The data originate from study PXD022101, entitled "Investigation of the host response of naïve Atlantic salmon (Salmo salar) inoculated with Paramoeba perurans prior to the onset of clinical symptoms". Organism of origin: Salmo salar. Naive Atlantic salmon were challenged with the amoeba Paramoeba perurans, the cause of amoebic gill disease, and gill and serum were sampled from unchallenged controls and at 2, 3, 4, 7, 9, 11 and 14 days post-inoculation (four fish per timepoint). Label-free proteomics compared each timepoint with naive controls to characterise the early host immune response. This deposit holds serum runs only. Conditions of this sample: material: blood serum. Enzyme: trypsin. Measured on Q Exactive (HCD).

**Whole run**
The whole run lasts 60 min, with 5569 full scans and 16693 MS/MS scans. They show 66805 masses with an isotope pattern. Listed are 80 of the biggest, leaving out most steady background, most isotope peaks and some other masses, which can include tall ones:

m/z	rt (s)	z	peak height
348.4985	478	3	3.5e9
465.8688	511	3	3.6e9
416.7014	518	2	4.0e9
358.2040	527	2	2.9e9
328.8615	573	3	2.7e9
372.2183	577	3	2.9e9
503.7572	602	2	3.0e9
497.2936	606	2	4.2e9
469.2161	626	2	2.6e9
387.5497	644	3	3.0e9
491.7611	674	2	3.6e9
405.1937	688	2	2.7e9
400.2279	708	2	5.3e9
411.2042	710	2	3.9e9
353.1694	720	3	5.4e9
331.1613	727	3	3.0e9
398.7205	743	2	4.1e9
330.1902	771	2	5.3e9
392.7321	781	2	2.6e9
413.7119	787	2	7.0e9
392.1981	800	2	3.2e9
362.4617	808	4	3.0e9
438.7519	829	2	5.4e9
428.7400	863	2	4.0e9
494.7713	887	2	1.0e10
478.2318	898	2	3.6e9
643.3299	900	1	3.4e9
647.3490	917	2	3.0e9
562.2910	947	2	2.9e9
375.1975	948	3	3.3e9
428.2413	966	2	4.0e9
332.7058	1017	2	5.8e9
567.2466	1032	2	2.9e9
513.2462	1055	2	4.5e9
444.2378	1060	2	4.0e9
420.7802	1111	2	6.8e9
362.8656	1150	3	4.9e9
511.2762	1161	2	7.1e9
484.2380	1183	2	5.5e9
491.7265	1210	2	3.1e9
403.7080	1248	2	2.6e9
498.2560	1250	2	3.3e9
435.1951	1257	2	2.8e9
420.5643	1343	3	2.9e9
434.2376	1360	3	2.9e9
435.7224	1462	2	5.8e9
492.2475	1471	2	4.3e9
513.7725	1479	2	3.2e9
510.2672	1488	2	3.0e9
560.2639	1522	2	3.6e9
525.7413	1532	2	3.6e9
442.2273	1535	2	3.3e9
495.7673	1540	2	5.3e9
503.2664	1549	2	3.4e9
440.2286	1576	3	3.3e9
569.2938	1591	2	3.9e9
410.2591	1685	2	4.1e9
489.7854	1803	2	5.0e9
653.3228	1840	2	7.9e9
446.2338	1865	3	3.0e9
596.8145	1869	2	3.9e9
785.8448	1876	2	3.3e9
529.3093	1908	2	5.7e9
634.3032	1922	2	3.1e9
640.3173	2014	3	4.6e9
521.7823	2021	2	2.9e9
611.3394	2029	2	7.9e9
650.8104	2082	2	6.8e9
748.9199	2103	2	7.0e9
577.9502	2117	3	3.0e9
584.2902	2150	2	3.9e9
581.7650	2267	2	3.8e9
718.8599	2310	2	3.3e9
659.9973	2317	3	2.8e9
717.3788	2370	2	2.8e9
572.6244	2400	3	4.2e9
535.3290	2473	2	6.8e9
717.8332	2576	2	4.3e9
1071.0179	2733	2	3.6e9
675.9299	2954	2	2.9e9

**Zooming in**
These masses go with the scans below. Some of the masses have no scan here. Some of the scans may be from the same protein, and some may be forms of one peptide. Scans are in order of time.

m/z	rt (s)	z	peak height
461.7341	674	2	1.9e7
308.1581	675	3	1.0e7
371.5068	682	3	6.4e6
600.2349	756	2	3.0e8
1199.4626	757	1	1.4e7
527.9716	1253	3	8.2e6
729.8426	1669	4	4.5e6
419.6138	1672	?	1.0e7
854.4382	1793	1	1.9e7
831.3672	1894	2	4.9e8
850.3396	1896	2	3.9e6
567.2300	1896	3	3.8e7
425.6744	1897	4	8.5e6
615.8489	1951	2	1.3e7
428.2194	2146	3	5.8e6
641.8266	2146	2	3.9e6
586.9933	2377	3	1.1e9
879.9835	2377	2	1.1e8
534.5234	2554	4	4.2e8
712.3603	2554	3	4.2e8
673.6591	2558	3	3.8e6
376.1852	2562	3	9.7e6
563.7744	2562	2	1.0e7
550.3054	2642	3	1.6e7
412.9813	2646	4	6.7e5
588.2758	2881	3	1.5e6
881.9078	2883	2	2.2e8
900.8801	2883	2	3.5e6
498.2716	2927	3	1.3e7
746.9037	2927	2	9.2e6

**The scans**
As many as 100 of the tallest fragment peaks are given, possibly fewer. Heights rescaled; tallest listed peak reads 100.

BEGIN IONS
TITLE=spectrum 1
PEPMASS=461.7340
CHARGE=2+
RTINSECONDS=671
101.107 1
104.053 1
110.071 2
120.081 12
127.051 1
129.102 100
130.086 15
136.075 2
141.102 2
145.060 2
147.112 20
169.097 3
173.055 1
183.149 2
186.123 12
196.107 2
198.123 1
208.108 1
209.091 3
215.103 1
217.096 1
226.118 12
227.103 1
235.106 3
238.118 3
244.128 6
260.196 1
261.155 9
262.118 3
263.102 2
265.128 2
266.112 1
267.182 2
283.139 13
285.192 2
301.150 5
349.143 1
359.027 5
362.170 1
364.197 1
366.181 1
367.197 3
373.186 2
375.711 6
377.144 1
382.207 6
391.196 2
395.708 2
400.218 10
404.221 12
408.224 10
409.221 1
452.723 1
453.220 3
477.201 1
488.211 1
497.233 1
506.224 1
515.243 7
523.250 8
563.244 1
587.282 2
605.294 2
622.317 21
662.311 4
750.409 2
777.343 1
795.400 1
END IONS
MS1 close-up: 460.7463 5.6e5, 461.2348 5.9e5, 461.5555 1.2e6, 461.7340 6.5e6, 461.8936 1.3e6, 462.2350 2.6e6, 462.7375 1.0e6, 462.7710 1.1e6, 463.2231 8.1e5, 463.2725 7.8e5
Fragment ions:
- 147.112: y1
- 261.155: y2
- 408.224: y3
- 523.250: y4
- 622.317: y5
- 750.409: y6
- 375.711: y6 2+
- 404.221: y7 2+
- 173.055: b2
- 301.150: b3
- 400.218: b4
- 515.243: b5
- 662.311: b6
- 129.102: y1-H2O
- 130.086: y1-NH3
- 244.128: y2-NH3
- 391.196: y3-NH3
- 506.224: y4-NH3
- 605.294: y5-NH3
- 367.197: y6-NH3 2+
- 395.708: y7-NH3 2+
- 283.139: b3-H2O
- 382.207: b4-H2O
- 497.233: b5-H2O
- 145.060: a2
- 452.723: precursor-H2O 2+
- 453.220: precursor-NH3 2+
- 186.123: internal GK
- 215.103: internal VD
- 235.106: internal DF-CO
- 262.118: internal FN
- 263.102: internal DF
- 285.192: internal GKV
- 362.170: internal VDF
- 377.144: internal DFN
- 101.107: imm. K
- 120.081: imm. F
Candidate: DGKVDFNK [firm, 99%]
From: Fibrinogen gamma chain (fgg, A0A1S3RF10)

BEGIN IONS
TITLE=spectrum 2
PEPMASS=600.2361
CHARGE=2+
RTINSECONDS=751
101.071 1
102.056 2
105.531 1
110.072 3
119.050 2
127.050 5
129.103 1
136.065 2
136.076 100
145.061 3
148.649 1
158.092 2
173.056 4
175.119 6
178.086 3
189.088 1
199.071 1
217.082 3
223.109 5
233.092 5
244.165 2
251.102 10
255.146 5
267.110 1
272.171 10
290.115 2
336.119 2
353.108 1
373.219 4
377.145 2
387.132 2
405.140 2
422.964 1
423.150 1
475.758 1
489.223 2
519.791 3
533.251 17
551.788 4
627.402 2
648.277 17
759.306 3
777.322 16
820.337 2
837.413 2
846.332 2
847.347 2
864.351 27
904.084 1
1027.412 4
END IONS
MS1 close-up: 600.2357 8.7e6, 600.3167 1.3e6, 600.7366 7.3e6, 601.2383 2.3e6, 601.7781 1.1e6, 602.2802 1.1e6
Fragment ions:
- 175.119: y1
- 272.171: y2
- 373.219: y3
- 533.251: y4
- 648.277: y5
- 777.322: y6
- 864.351: y7
- 1027.412: y8
- 173.056: b2
- 336.119: b3
- 423.150: b4
- 158.092: y1-NH3
- 255.146: y2-NH3
- 759.306: y6-H2O
- 846.332: y7-H2O
- 405.140: b4-H2O
- 145.061: a2
- 189.088: internal SE-CO
- 199.071: internal SE-H2O
- 217.082: internal SE
- 223.109: internal YS-CO
- 233.092: internal YS-H2O
- 251.102: internal YS
- 102.056: imm. E
- 136.076: imm. Y
Candidate: GDYSEDC(+57.02)TPR [firm, 99%]
From: Fibrinogen gamma chain (fgg, A0A1S3RF10)

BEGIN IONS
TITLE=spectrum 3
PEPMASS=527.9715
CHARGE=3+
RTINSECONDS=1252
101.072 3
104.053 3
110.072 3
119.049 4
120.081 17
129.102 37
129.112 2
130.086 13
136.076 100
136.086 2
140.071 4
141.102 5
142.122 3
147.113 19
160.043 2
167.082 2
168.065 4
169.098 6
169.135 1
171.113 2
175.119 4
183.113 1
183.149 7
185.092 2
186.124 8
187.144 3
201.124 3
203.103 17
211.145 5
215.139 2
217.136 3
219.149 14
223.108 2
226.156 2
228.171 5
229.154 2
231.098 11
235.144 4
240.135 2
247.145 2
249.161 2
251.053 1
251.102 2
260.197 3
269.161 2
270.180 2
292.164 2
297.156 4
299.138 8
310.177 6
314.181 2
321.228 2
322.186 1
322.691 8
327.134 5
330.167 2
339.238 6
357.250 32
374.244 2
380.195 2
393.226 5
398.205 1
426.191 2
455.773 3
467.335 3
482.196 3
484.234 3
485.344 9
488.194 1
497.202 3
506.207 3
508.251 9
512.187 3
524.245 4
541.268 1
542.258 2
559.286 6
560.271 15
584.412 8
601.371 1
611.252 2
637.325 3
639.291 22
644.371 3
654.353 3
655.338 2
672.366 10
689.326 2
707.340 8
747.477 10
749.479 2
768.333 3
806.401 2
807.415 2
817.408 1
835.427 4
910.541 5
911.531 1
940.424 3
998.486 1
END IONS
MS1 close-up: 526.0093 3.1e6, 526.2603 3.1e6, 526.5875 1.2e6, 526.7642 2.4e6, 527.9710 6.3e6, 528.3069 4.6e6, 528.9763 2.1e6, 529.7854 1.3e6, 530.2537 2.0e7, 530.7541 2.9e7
Fragment ions:
- 147.113: y1
- 260.197: y2
- 357.250: y3
- 485.344: y4
- 584.412: y5
- 747.477: y6
- 374.244: y6 2+
- 910.541: y7
- 455.773: y7 2+
- 314.181: b3
- 559.286: b6
- 672.366: b7
- 835.427: b8
- 998.486: b9
- 129.102: y1-H2O
- 130.086: y1-NH3
- 339.238: y3-H2O
- 467.335: y4-H2O
- 297.156: b3-NH3
- 398.205: b4-NH3
- 541.268: b6-H2O
- 542.258: b6-NH3
- 654.353: b7-H2O
- 655.338: b7-NH3
- 644.371: a7
- 171.113: internal GL
- 183.149: internal PL-CO
- 211.145: internal PL
- 226.156: internal KP
- 228.171: internal VK
- 299.138: internal YY-CO
- 327.134: internal YY
- 136.076: imm. Y
Candidate: (+57.02)-GAKTSGLYYVKPLK [tentative, 40%] / GAK(+57.02)TSGLYYVKPLK [speculative, 30%]
Too few site-determining ions to place the modification firmly.
From: Fibrinogen gamma chain (fgg, A0A1S3RF10), if the peptide is right

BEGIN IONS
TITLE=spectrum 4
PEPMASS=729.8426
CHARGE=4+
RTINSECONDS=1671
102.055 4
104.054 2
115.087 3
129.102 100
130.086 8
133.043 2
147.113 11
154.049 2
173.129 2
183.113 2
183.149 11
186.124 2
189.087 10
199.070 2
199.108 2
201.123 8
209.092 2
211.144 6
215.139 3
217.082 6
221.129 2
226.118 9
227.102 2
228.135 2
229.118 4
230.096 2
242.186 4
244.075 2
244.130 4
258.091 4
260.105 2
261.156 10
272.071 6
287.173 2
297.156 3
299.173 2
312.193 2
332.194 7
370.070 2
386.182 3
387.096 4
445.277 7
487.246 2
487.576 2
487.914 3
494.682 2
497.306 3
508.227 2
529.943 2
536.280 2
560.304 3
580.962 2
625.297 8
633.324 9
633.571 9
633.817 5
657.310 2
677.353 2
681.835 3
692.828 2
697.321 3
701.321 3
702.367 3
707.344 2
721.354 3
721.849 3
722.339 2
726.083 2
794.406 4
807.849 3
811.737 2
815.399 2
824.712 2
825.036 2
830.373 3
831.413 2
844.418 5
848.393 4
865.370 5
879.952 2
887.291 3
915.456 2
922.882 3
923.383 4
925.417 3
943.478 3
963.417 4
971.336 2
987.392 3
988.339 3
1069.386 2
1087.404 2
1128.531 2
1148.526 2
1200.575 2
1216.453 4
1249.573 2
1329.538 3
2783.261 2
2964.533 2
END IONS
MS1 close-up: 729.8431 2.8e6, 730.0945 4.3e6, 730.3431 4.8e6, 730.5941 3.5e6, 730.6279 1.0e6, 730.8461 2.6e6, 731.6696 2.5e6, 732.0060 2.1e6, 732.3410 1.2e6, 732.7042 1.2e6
Fragment ions:
- 147.113: y1
- 261.156: y2
- 332.194: y3
- 445.277: y4
- 560.304: y5
- 848.393: y7
- 963.417: y8
- 1148.526: y10
- 1249.573: y11
- 625.297: y11 2+
- 681.835: y12 2+
- 487.246: y13 3+
- 794.406: y14 2+
- 529.943: y14 3+
- 677.353: y18 3+
- 811.737: y21 3+
- 633.324: y22 4+
- 272.071: b2
- 387.096: b3
- 887.291: b7
- 988.339: b8
- 494.682: b8 2+
- 1087.404: b9
- 1216.453: b10
- 1329.538: b11
- 824.712: b21 3+
- 129.102: y1-H2O
- 130.086: y1-NH3
- 244.130: y2-NH3
- 830.373: y7-H2O
- 721.354: y13-H2O 2+
- 721.849: y13-NH3 2+
- 370.070: b3-NH3
- 971.336: b8-NH3
- 133.043: a1
- 244.075: a2
- 287.173: internal TGK
- 299.173: internal IAN
- 312.193: internal PIT
- 386.182: internal PC(+57.02)K
- 497.306: internal PITGK
- 102.055: imm. E
- 633.571: y22 4+ M+1
- 633.817: y22 4+ M+2
Candidate: C(+57.02)Q(-17.03)DPC(+57.02)KDTVEIKPITGKDC(+57.02)QDIANK [fair, 75%]
From: Fibrinogen gamma chain (fgg, A0A1S3RF10), if the peptide is right

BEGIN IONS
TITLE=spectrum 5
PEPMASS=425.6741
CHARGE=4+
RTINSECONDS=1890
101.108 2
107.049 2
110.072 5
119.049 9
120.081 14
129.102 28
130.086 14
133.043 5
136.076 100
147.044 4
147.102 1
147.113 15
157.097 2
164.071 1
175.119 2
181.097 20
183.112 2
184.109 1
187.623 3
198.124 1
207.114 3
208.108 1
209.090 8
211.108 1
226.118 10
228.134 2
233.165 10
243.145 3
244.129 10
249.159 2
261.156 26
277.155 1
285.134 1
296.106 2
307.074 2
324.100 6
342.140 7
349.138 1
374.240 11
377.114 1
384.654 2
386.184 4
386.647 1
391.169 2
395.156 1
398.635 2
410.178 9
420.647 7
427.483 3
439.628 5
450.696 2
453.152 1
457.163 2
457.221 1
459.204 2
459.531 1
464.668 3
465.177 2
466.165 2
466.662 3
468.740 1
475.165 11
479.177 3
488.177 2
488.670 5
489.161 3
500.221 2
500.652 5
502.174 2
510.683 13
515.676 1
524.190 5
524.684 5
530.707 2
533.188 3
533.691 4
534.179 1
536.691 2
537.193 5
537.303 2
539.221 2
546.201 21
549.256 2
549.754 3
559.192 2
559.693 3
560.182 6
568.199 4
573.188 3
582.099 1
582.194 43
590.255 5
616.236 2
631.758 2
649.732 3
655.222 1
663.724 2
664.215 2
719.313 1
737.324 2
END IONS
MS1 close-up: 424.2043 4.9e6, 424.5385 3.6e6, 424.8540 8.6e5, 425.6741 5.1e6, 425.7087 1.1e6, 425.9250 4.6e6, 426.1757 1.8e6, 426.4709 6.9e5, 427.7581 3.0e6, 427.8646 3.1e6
Fragment ions:
- 147.113: y1
- 261.156: y2
- 374.240: y3
- 187.623: y3 2+
- 537.303: y4
- 459.204: y8 2+
- 539.221: y9 2+
- 324.100: b2
- 129.102: y1-H2O
- 130.086: y1-NH3
- 243.145: y2-H2O
- 244.129: y2-NH3
- 450.696: y8-NH3 2+
- 530.707: y9-NH3 2+
- 631.758: y11-NH3 2+
- 296.106: a2
- 228.134: internal GVA
- 101.108: imm. K
- 133.043: imm. C(cam)
- 136.076: imm. Y
Candidate: YC(+57.02)PTTC(+57.02)GVADYLNK plus a calcium ion in place of two protons (+37.947 Da), site not determined [good, 90%]
From: Fibrinogen gamma chain (fgg, A0A1S3RF10)

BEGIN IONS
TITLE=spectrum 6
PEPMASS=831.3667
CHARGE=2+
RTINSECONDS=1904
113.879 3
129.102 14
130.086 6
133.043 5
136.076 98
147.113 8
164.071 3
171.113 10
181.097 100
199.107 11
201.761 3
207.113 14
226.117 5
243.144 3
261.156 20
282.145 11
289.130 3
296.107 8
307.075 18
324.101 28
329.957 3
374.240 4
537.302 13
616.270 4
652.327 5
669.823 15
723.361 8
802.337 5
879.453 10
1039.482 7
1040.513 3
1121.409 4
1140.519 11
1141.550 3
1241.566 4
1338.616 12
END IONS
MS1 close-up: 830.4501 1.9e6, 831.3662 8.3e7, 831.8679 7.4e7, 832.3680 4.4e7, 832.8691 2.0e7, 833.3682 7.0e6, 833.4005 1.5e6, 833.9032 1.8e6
Against scan 5, the neutral mass is about 37.95 Da lighter. The peaks in common include that scan's b2, y1, y2, y3 and y4.
Fragment ions:
- 147.113: y1
- 261.156: y2
- 374.240: y3
- 537.302: y4
- 652.327: y5
- 723.361: y6
- 879.453: y8
- 1039.482: y9
- 1140.519: y10
- 1241.566: y11
- 1338.616: y12
- 669.823: y12 2+
- 324.101: b2
- 129.102: y1-H2O
- 130.086: y1-NH3
- 243.144: y2-H2O
- 296.107: a2
- 171.113: internal VA
- 181.097: internal PT-H2O
- 199.107: internal PT
- 616.270: internal PTTC(+57.02)GV
- 133.043: imm. C(cam)
- 136.076: imm. Y
Candidate: YC(+57.02)PTTC(+57.02)GVADYLNK [firm, 99%]
From: Fibrinogen gamma chain (fgg, A0A1S3RF10)

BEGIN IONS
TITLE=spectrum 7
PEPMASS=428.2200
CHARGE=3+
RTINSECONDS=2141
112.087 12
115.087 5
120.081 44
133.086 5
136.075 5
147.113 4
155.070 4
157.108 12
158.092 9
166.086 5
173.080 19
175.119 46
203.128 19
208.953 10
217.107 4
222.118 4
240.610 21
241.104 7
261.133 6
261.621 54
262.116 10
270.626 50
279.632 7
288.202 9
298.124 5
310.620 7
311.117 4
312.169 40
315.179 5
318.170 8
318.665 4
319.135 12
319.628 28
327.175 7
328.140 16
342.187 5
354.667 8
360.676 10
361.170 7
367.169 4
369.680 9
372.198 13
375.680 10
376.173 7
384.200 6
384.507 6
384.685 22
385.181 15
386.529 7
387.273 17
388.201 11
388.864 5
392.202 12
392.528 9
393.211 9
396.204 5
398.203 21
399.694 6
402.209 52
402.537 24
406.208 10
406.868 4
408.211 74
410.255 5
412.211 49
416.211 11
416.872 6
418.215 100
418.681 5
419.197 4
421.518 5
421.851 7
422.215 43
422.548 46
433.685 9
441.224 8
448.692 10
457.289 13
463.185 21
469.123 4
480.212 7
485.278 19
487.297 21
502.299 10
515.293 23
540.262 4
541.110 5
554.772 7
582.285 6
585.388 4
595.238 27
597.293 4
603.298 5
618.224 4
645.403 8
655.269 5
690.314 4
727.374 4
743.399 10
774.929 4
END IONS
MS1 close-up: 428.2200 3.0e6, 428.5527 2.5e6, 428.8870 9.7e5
Fragment ions:
- 175.119: y1
- 288.202: y2
- 387.273: y3
- 270.626: y4 2+
- 655.269: y5
- 328.140: y5 2+
- 384.685: y6 2+
- 441.224: y7 2+
- 315.179: b3
- 158.092: b3 2+
- 402.209: b4
- 515.293: b5
- 743.399: b7
- 448.692: b8 2+
- 554.772: b10 2+
- 157.108: y1-H2O
- 261.621: y4-H2O 2+
- 262.116: y4-NH3 2+
- 319.135: y5-H2O 2+
- 319.628: y5-NH3 2+
- 375.680: y6-H2O 2+
- 376.173: y6-NH3 2+
- 384.200: b4-H2O
- 385.181: b4-NH3
- 487.297: a5
- 422.215: precursor-H2O 3+
- 422.548: precursor-NH3 3+
- 112.087: imm. R-NH3
Candidate: RSASILDDVLR + a calcium ion in place of two protons (+37.947 Da) (site open) [good, 90%]
From: Fibrinogen gamma chain (fgg, A0A1S3RF10)

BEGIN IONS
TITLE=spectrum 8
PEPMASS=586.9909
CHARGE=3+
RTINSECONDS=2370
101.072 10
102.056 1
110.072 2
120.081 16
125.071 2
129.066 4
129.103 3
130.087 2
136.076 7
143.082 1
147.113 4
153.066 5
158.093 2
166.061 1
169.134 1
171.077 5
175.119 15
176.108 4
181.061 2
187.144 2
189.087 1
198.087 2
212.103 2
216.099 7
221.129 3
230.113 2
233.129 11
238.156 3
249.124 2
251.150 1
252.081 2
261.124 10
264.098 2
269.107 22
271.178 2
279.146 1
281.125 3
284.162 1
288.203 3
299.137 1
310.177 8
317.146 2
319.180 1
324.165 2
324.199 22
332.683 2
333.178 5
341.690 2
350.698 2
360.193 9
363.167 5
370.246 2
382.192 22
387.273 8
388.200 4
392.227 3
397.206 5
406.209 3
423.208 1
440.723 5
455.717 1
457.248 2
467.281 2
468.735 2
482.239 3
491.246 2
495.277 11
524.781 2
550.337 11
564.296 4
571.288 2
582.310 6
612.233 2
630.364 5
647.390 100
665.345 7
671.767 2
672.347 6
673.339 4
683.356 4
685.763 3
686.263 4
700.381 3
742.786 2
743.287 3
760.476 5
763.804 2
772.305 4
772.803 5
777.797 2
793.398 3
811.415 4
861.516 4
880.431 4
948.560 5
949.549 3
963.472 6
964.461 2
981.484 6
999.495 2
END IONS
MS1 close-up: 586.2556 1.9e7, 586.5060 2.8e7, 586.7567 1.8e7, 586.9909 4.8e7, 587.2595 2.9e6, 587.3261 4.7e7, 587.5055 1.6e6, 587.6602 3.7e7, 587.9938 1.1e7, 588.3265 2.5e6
Fragment ions:
- 175.119: y1
- 288.203: y2
- 387.273: y3
- 550.337: y4
- 647.390: y5
- 324.199: y5 2+
- 760.476: y6
- 861.516: y7
- 948.560: y8
- 269.107: b2
- 382.192: b3
- 495.277: b4
- 582.310: b5
- 683.356: b6
- 811.415: b7
- 406.209: b7 2+
- 999.495: b9
- 158.093: y1-NH3
- 271.178: y2-NH3
- 370.246: y3-NH3
- 630.364: y5-NH3
- 564.296: b5-H2O
- 665.345: b6-H2O
- 333.178: b6-H2O 2+
- 793.398: b7-H2O
- 397.206: b7-H2O 2+
- 880.431: b8-H2O
- 440.723: b8-H2O 2+
- 981.484: b9-H2O
- 491.246: b9-H2O 2+
- 467.281: a4
- 171.077: internal ST-H2O
- 189.087: internal ST
- 198.087: internal QS-H2O
- 212.103: internal TQ-H2O
- 216.099: internal QS
- 230.113: internal TQ
- 233.129: internal PY-CO
- 251.150: internal HL
- 261.124: internal PY
- 299.137: internal STQ-H2O
- 317.146: internal STQ
- 360.193: internal PYV
- 101.072: imm. Q
- 110.072: imm. H
- 136.076: imm. Y
Candidate: MHLLSTQSTIPYVLR [firm, 99%]
From: Fibrinogen gamma chain (fgg, A0A1S3RF10)

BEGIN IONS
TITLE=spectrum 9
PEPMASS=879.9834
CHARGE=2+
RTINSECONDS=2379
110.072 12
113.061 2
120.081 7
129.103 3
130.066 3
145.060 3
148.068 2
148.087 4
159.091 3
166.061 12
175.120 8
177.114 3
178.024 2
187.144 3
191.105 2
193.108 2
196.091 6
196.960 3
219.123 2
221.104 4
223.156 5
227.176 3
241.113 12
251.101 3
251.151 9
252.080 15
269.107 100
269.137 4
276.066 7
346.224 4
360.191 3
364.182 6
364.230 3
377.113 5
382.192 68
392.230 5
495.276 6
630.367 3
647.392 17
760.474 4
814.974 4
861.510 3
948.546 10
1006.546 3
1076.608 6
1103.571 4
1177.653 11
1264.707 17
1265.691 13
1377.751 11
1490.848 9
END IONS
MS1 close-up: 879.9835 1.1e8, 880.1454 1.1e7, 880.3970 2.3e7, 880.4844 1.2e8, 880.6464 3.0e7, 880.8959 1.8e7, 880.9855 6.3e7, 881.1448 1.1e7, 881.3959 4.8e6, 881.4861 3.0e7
The same neutral mass as scan 8, in a different charge state and at about the same time. Shared peaks include that scan's b2, b3, b4, y1, y5, y6, y7 and y8.
Fragment ions:
- 175.120: y1
- 647.392: y5
- 760.474: y6
- 861.510: y7
- 948.546: y8
- 1076.608: y9
- 1177.653: y10
- 1264.707: y11
- 1377.751: y12
- 1490.848: y13
- 269.107: b2
- 382.192: b3
- 495.276: b4
- 630.367: y5-NH3
- 364.182: b3-H2O
- 241.113: a2
- 223.156: internal HL-CO
- 227.176: internal LL
- 251.151: internal HL
- 360.191: internal PYV
- 110.072: imm. H
Candidate: MHLLSTQSTIPYVLR [firm, 99%]
From: Fibrinogen gamma chain (fgg, A0A1S3RF10)

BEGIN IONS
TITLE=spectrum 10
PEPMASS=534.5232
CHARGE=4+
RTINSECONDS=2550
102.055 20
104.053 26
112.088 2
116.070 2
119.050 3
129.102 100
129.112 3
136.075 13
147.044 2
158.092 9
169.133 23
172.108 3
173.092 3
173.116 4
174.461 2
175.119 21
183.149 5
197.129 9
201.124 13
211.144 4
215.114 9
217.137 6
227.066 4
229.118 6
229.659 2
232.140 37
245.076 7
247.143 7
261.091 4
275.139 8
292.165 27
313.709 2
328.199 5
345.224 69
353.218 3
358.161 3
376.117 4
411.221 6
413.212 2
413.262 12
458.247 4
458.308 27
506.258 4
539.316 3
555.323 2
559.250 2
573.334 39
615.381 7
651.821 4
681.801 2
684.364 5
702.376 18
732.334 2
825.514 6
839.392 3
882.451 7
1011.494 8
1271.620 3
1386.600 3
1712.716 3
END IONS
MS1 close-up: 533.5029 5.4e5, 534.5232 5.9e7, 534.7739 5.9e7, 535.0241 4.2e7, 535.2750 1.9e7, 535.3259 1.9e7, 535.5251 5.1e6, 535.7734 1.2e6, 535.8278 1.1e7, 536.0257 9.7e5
Fragment ions:
- 175.119: y1
- 232.140: y2
- 345.224: y3
- 173.116: y3 2+
- 458.308: y4
- 229.659: y4 2+
- 573.334: y5
- 292.165: b2
- 702.376: b6
- 839.392: b14 2+
- 158.092: y1-NH3
- 215.114: y2-NH3
- 328.199: y3-NH3
- 555.323: y5-H2O
- 275.139: b2-NH3
- 169.133: internal PV-CO
- 197.129: internal PV
- 201.124: internal DL-CO
- 227.066: internal DE-H2O
- 229.118: internal DL
- 245.076: internal DE
- 261.091: internal EM
- 358.161: internal LDE
- 376.117: internal DEM
- 411.221: internal PVVD
- 539.316: internal PVVDK
- 102.055: imm. E
- 104.053: imm. M
- 112.088: imm. R-NH3
- 129.112: imm. R
- 136.075: imm. Y
Candidate: YKPVVDKDLDEMEDILGR [good, 90%]
From: Fibrinogen gamma chain (fgg, A0A1S3RF10)

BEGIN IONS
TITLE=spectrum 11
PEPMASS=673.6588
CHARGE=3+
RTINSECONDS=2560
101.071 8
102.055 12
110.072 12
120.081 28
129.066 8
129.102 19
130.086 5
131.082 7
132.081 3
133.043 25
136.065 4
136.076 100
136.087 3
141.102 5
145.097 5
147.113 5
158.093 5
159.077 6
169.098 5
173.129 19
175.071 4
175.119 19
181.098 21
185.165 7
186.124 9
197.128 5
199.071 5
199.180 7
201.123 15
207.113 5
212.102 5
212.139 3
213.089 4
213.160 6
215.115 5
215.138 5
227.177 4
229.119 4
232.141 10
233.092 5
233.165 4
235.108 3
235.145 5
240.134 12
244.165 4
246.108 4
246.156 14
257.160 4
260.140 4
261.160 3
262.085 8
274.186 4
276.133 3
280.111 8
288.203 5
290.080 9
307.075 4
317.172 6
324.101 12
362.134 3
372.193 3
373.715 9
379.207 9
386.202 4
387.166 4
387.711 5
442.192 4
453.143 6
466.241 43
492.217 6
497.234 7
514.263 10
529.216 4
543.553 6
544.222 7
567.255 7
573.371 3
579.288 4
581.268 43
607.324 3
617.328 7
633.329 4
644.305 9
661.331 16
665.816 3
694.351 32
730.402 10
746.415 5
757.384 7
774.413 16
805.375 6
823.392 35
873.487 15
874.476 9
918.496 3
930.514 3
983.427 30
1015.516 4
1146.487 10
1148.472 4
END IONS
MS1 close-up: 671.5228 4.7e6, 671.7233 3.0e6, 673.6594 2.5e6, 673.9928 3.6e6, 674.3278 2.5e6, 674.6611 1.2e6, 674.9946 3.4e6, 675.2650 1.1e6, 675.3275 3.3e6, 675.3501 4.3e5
Fragment ions:
- 175.119: y1
- 232.141: y2
- 379.207: y3
- 466.241: y4
- 581.268: y5
- 694.351: y6
- 823.392: y7
- 983.427: y8
- 492.217: y8 2+
- 1146.487: y9
- 129.066: b1
- 257.160: b2
- 386.202: b3
- 514.263: b4
- 661.331: b5
- 774.413: b6
- 387.711: b6 2+
- 873.487: b7
- 158.093: y1-NH3
- 215.115: y2-NH3
- 805.375: y7-H2O
- 240.134: b2-NH3
- 120.081: b2-H2O 2+
- 497.234: b4-NH3
- 644.305: b5-NH3
- 757.384: b6-NH3
- 101.071: a1
- 746.415: a6
- 185.165: internal LV-CO
- 201.123: internal ID-CO
- 207.113: internal SF-CO
- 213.160: internal LV
- 229.119: internal ID
- 233.165: internal FL-CO
- 235.108: internal SF
- 261.160: internal FL
- 262.085: internal C(+57.02)E-CO
- 276.133: internal QF
- 290.080: internal C(+57.02)E
- 324.101: internal YC(+57.02)
- 453.143: internal YC(+57.02)E
- 102.055: imm. E
- 133.043: imm. C(cam)
- 136.076: imm. Y
Candidate: (+57.02)-AKEQFLVYC(+57.02)EIDSFGR [tentative, 60%] / AK(+57.02)EQFLVYC(+57.02)EIDSFGR [speculative, 30%]
Too few site-determining ions to place the modification firmly.
From: Fibrinogen gamma chain (fgg, A0A1S3RF10)

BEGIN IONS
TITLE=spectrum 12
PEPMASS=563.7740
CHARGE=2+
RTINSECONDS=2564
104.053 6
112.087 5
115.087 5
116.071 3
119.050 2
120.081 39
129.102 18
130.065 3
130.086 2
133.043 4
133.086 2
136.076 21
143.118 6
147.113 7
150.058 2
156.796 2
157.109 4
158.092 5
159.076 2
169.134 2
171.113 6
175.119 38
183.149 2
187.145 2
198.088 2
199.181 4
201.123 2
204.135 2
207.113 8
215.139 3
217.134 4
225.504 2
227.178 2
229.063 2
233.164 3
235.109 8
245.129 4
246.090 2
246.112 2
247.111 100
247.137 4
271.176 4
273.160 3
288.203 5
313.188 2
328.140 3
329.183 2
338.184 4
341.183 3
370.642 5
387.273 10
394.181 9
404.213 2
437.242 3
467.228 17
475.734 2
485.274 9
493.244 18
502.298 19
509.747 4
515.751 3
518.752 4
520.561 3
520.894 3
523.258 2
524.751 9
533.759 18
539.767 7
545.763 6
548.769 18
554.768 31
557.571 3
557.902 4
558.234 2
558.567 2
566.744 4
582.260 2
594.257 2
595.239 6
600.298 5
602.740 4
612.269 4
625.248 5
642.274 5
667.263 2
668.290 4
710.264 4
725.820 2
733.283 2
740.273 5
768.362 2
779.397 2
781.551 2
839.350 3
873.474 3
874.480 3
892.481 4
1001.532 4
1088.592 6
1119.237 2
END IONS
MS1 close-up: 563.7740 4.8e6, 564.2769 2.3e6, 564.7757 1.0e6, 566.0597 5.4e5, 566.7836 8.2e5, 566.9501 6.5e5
Relative to scan 7, the neutral mass is about 156.10 Da lighter. Recurring here: scan 7's y1, y2, y3 and y5 2+. Shifted by that mass: scan 7's b3 to 159.076 (b2 here).
Fragment ions:
- 175.119: y1
- 288.203: y2
- 387.273: y3
- 502.298: y4
- 328.140: y5 2+
- 768.362: y6
- 159.076: b2
- 246.112: b3
- 625.248: b6
- 740.273: b7
- 839.350: b8
- 157.109: y1-H2O
- 158.092: y1-NH3
- 271.176: y2-NH3
- 485.274: y4-NH3
- 475.734: y8-H2O 2+
- 341.183: b4-H2O
- 554.768: precursor-H2O 2+
- 112.087: imm. R-NH3
Candidate: SASILDDVLR with a calcium ion in place of two protons (+37.947 Da); the site is not settled [good, 90%]
From: Fibrinogen gamma chain (fgg, A0A1S3RF10)

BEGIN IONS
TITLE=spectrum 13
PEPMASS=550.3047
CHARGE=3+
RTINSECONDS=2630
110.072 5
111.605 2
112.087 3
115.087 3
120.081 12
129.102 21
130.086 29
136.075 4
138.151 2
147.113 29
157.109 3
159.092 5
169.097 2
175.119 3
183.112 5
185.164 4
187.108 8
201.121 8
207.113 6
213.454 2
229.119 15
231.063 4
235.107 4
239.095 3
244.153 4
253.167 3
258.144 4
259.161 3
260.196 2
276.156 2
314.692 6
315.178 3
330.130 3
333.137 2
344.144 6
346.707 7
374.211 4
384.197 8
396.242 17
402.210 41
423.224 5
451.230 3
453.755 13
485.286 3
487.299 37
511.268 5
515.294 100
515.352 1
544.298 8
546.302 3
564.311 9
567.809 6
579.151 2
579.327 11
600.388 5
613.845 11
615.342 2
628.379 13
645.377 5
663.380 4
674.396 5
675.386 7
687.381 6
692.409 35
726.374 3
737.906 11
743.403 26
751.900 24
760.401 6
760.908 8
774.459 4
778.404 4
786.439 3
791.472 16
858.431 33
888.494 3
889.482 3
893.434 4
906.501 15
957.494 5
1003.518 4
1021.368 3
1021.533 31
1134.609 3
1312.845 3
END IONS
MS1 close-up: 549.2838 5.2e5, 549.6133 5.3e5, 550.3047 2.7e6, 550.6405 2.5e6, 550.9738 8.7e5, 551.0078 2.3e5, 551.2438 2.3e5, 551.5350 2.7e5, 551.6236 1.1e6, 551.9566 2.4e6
Against scan 7, this peptide measures about 366.25 Da heavier. The peaks in common include scan 7's b3, b4, b5 and b7. Shifted by that mass, divided by the ion's charge: that scan's y4 2+ to 453.755 (y7 2+ here), y5 to 1021.533 (y8 here), y5 2+ to 511.268 (y8 2+ here), y6 2+ to 567.809 (y9 2+ here).
Fragment ions:
- 147.113: y1
- 276.156: y2
- 423.224: y3
- 579.327: y4
- 692.409: y5
- 346.707: y5 2+
- 791.472: y6
- 396.242: y6 2+
- 906.501: y7
- 453.755: y7 2+
- 1021.533: y8
- 511.268: y8 2+
- 1134.609: y9
- 567.809: y9 2+
- 315.178: b3
- 402.210: b4
- 515.294: b5
- 628.379: b6
- 314.692: b6 2+
- 743.403: b7
- 858.431: b8
- 957.494: b9
- 613.845: b11 2+
- 687.381: b12 2+
- 751.900: b13 2+
- 129.102: y1-H2O
- 130.086: y1-NH3
- 258.144: y2-H2O
- 674.396: y5-H2O
- 675.386: y5-NH3
- 774.459: y6-NH3
- 888.494: y7-H2O
- 889.482: y7-NH3
- 1003.518: y8-H2O
- 615.342: y10-H2O 2+
- 737.906: y13-H2O 2+
- 384.197: b4-H2O
- 726.374: b7-NH3
- 374.211: a4
- 487.299: a5
- 544.298: precursor-H2O 3+
- 183.112: internal SI-H2O
- 201.121: internal SI
- 229.119: internal LD
- 231.063: internal DD
- 330.130: internal DDV
- 344.144: internal LDD
- 546.302: internal LRFE
- 112.087: imm. R-NH3
- 120.081: imm. F
Candidate: RSASILDDVLRFEK [firm, 99%]
From: Fibrinogen gamma chain (fgg, A0A1S3RF10)

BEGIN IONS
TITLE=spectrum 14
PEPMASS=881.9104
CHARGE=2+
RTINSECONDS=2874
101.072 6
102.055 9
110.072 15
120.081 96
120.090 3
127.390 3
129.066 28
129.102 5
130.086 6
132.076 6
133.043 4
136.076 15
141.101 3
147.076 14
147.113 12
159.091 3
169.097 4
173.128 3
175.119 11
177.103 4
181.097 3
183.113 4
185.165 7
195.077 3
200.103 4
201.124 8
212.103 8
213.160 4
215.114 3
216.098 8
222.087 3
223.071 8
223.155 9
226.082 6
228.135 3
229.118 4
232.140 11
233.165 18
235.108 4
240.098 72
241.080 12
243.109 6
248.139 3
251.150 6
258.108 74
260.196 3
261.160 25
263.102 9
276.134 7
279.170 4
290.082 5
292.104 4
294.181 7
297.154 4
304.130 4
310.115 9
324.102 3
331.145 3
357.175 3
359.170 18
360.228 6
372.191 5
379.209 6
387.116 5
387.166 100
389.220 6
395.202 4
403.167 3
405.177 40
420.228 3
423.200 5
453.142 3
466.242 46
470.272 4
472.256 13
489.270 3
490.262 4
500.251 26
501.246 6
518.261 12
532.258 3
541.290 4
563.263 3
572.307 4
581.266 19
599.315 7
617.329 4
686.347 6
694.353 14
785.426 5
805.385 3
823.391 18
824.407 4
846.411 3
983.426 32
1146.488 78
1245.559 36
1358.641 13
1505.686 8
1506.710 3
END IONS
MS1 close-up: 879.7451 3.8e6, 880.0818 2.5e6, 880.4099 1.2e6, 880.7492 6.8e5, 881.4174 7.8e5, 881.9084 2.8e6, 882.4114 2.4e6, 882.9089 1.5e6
Fragment ions:
- 175.119: y1
- 232.140: y2
- 379.209: y3
- 466.242: y4
- 581.266: y5
- 694.353: y6
- 823.391: y7
- 983.426: y8
- 1146.488: y9
- 1245.559: y10
- 1358.641: y11
- 258.108: b2
- 405.177: b3
- 518.261: b4
- 617.329: b5
- 215.114: y2-NH3
- 563.263: y5-H2O
- 805.385: y7-H2O
- 240.098: b2-H2O
- 241.080: b2-NH3
- 387.166: b3-H2O
- 500.251: b4-H2O
- 599.315: b5-H2O
- 102.055: a1
- 490.262: a4
- 185.165: internal LV-CO
- 201.124: internal ID-CO
- 213.160: internal LV
- 229.118: internal ID
- 233.165: internal FL-CO
- 235.108: internal SF
- 248.139: internal QF-CO
- 261.160: internal FL
- 276.134: internal QF
- 290.082: internal C(+57.02)E
- 324.102: internal YC(+57.02)
- 360.228: internal FLV
- 389.220: internal QFL
- 403.167: internal C(+57.02)EI
- 453.142: internal YC(+57.02)E
- 101.072: imm. Q
- 120.081: imm. F
- 133.043: imm. C(cam)
- 136.076: imm. Y
Candidate: EQFLVYC(+57.02)EIDSFGR [firm, 99%]
From: Fibrinogen gamma chain (fgg, A0A1S3RF10)

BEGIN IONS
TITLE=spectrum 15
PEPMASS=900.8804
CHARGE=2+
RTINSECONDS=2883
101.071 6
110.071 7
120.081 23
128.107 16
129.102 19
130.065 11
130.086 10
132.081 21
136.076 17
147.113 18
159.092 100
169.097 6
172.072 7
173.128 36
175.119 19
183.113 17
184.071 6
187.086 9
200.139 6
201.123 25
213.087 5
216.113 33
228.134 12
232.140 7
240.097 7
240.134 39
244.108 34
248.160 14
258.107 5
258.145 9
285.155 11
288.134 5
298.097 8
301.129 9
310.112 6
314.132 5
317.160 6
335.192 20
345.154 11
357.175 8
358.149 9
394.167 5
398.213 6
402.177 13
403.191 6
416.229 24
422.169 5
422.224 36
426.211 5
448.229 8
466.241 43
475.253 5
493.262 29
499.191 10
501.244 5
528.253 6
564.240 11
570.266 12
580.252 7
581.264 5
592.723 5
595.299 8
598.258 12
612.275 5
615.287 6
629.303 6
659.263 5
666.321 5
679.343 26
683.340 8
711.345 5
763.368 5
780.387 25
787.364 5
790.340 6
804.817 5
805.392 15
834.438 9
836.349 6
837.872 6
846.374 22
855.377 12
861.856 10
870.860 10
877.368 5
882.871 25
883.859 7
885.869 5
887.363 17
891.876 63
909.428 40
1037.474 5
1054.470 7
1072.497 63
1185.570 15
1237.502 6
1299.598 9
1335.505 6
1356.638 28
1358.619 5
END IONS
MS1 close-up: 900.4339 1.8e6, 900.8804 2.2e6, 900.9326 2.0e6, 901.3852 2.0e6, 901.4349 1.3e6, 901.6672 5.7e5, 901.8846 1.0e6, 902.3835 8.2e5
Fragment ions:
- 175.119: y1
- 232.140: y2
- 466.241: y4
- 581.264: y5
- 592.723: y9 2+
- 836.349: y13 2+
- 258.107: b2
- 780.387: b6
- 1335.505: b10
- 448.229: y4-H2O
- 564.240: y5-NH3
- 422.169: y7-H2O 2+
- 240.097: b2-H2O
- 501.244: b4-NH3
- 763.368: b6-NH3
- 891.876: precursor-H2O 2+
- 101.071: imm. Q
- 120.081: imm. F
- 136.076: imm. Y
Candidate: EQFLVYC(+57.02)EIDSFGR + a calcium ion in place of two protons (+37.947 Da) (site open) [speculative, 35%]
From: Fibrinogen gamma chain (fgg, A0A1S3RF10), if the peptide is right

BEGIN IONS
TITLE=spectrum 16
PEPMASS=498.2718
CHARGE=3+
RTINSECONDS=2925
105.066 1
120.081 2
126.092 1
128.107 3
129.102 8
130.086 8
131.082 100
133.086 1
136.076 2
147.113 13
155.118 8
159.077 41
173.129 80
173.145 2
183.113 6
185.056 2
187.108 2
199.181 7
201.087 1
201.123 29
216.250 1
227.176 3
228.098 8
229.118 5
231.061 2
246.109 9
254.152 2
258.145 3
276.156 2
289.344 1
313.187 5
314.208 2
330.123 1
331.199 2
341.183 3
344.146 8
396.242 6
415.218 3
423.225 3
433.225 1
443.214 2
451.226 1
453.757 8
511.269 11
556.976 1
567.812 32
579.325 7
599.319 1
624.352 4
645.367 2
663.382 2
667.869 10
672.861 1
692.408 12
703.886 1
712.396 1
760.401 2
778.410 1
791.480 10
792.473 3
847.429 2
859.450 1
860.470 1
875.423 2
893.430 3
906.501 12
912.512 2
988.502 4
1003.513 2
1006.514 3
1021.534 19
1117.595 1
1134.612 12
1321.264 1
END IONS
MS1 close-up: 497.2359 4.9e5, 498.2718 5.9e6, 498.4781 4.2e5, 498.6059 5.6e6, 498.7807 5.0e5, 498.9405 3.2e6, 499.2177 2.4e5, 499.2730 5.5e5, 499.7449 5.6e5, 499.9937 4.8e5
Against scan 13, this peptide measures about 156.10 Da lighter. Recurring here: that scan's y6, y6 2+, y7, y7 2+, y8, y8 2+, y9 and y9 2+. Moved by the same mass: scan 13's b3 to 159.077 (b2 here), b4 to 246.109 (b3 here).
Fragment ions:
- 147.113: y1
- 276.156: y2
- 423.225: y3
- 579.325: y4
- 692.408: y5
- 791.480: y6
- 396.242: y6 2+
- 906.501: y7
- 453.757: y7 2+
- 1021.534: y8
- 511.269: y8 2+
- 1134.612: y9
- 567.812: y9 2+
- 624.352: y10 2+
- 667.869: y11 2+
- 159.077: b2
- 246.109: b3
- 129.102: y1-H2O
- 130.086: y1-NH3
- 258.145: y2-H2O
- 1003.513: y8-H2O
- 1117.595: y9-NH3
- 228.098: b3-H2O
- 341.183: b4-H2O
- 131.082: a2
- 173.129: internal SI-CO
- 183.113: internal SI-H2O
- 199.181: internal IL-CO
- 201.123: internal SI
- 227.176: internal IL
- 229.118: internal LD
- 231.061: internal DD
- 314.208: internal SIL
- 344.146: internal LDD
- 443.214: internal LDDV
- 120.081: imm. F
Candidate: SASILDDVLRFEK [firm, 99%]
From: Fibrinogen gamma chain (fgg, A0A1S3RF10)

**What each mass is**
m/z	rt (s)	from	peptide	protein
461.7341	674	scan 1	DGKVDFNK	fgg
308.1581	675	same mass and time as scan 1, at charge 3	DGKVDFNK	fgg
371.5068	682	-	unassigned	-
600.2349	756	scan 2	GDYSEDC(+57.02)TPR	fgg
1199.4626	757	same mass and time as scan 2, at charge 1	GDYSEDC(+57.02)TPR	fgg
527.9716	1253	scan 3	(+57.02)-GAKTSGLYYVKPLK (only a guess)	fgg, if the peptide is right
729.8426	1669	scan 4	C(+57.02)Q(-17.03)DPC(+57.02)KDTVEIKPITGKDC(+57.02)QDIANK (uncertain)	fgg, if the peptide is right
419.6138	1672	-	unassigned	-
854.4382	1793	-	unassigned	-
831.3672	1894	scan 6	YC(+57.02)PTTC(+57.02)GVADYLNK	fgg
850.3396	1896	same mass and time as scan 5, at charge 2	YC(+57.02)PTTC(+57.02)GVADYLNK + a calcium ion in place of two protons (+37.947 Da) (site open)	fgg
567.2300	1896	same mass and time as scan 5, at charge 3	YC(+57.02)PTTC(+57.02)GVADYLNK, carrying a calcium ion in place of two protons (+37.947 Da) at an undetermined site	fgg
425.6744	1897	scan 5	YC(+57.02)PTTC(+57.02)GVADYLNK with a calcium ion in place of two protons (+37.947 Da); the site is not settled	fgg
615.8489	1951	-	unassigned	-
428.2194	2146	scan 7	RSASILDDVLR with a calcium ion in place of two protons (+37.947 Da); the site is not settled	fgg
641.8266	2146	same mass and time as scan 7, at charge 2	RSASILDDVLR + a calcium ion in place of two protons (+37.947 Da) (site open)	fgg
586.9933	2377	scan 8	MHLLSTQSTIPYVLR	fgg
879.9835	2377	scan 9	MHLLSTQSTIPYVLR	fgg
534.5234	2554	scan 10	YKPVVDKDLDEMEDILGR	fgg
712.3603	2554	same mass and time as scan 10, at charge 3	YKPVVDKDLDEMEDILGR	fgg
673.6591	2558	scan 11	(+57.02)-AKEQFLVYC(+57.02)EIDSFGR (site uncertain)	fgg
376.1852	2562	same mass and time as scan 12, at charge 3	SASILDDVLR, carrying a calcium ion in place of two protons (+37.947 Da) at an undetermined site	fgg
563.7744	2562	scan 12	SASILDDVLR + a calcium ion in place of two protons (+37.947 Da) (site open)	fgg
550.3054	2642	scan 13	RSASILDDVLRFEK	fgg
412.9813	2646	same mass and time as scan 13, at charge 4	RSASILDDVLRFEK	fgg
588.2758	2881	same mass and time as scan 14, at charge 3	EQFLVYC(+57.02)EIDSFGR	fgg
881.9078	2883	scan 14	EQFLVYC(+57.02)EIDSFGR	fgg
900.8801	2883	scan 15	EQFLVYC(+57.02)EIDSFGR, carrying a calcium ion in place of two protons (+37.947 Da) at an undetermined site (only a guess)	fgg, if the peptide is right
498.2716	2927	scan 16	SASILDDVLRFEK	fgg
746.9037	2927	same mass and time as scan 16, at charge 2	SASILDDVLRFEK	fgg

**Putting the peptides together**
- Scans 1, 2, 5, 6, 7, 8, 9, 10, 11, 12, 13, 14 and 16: 11 peptides of Fibrinogen gamma chain (fgg, A0A1S3RF10). These scans cover residues 25-34, 40-71, 104-117, 193-208, 218-225 and 252-266 of its 429 residues. Scans 3, 4 and 15 may belong here too.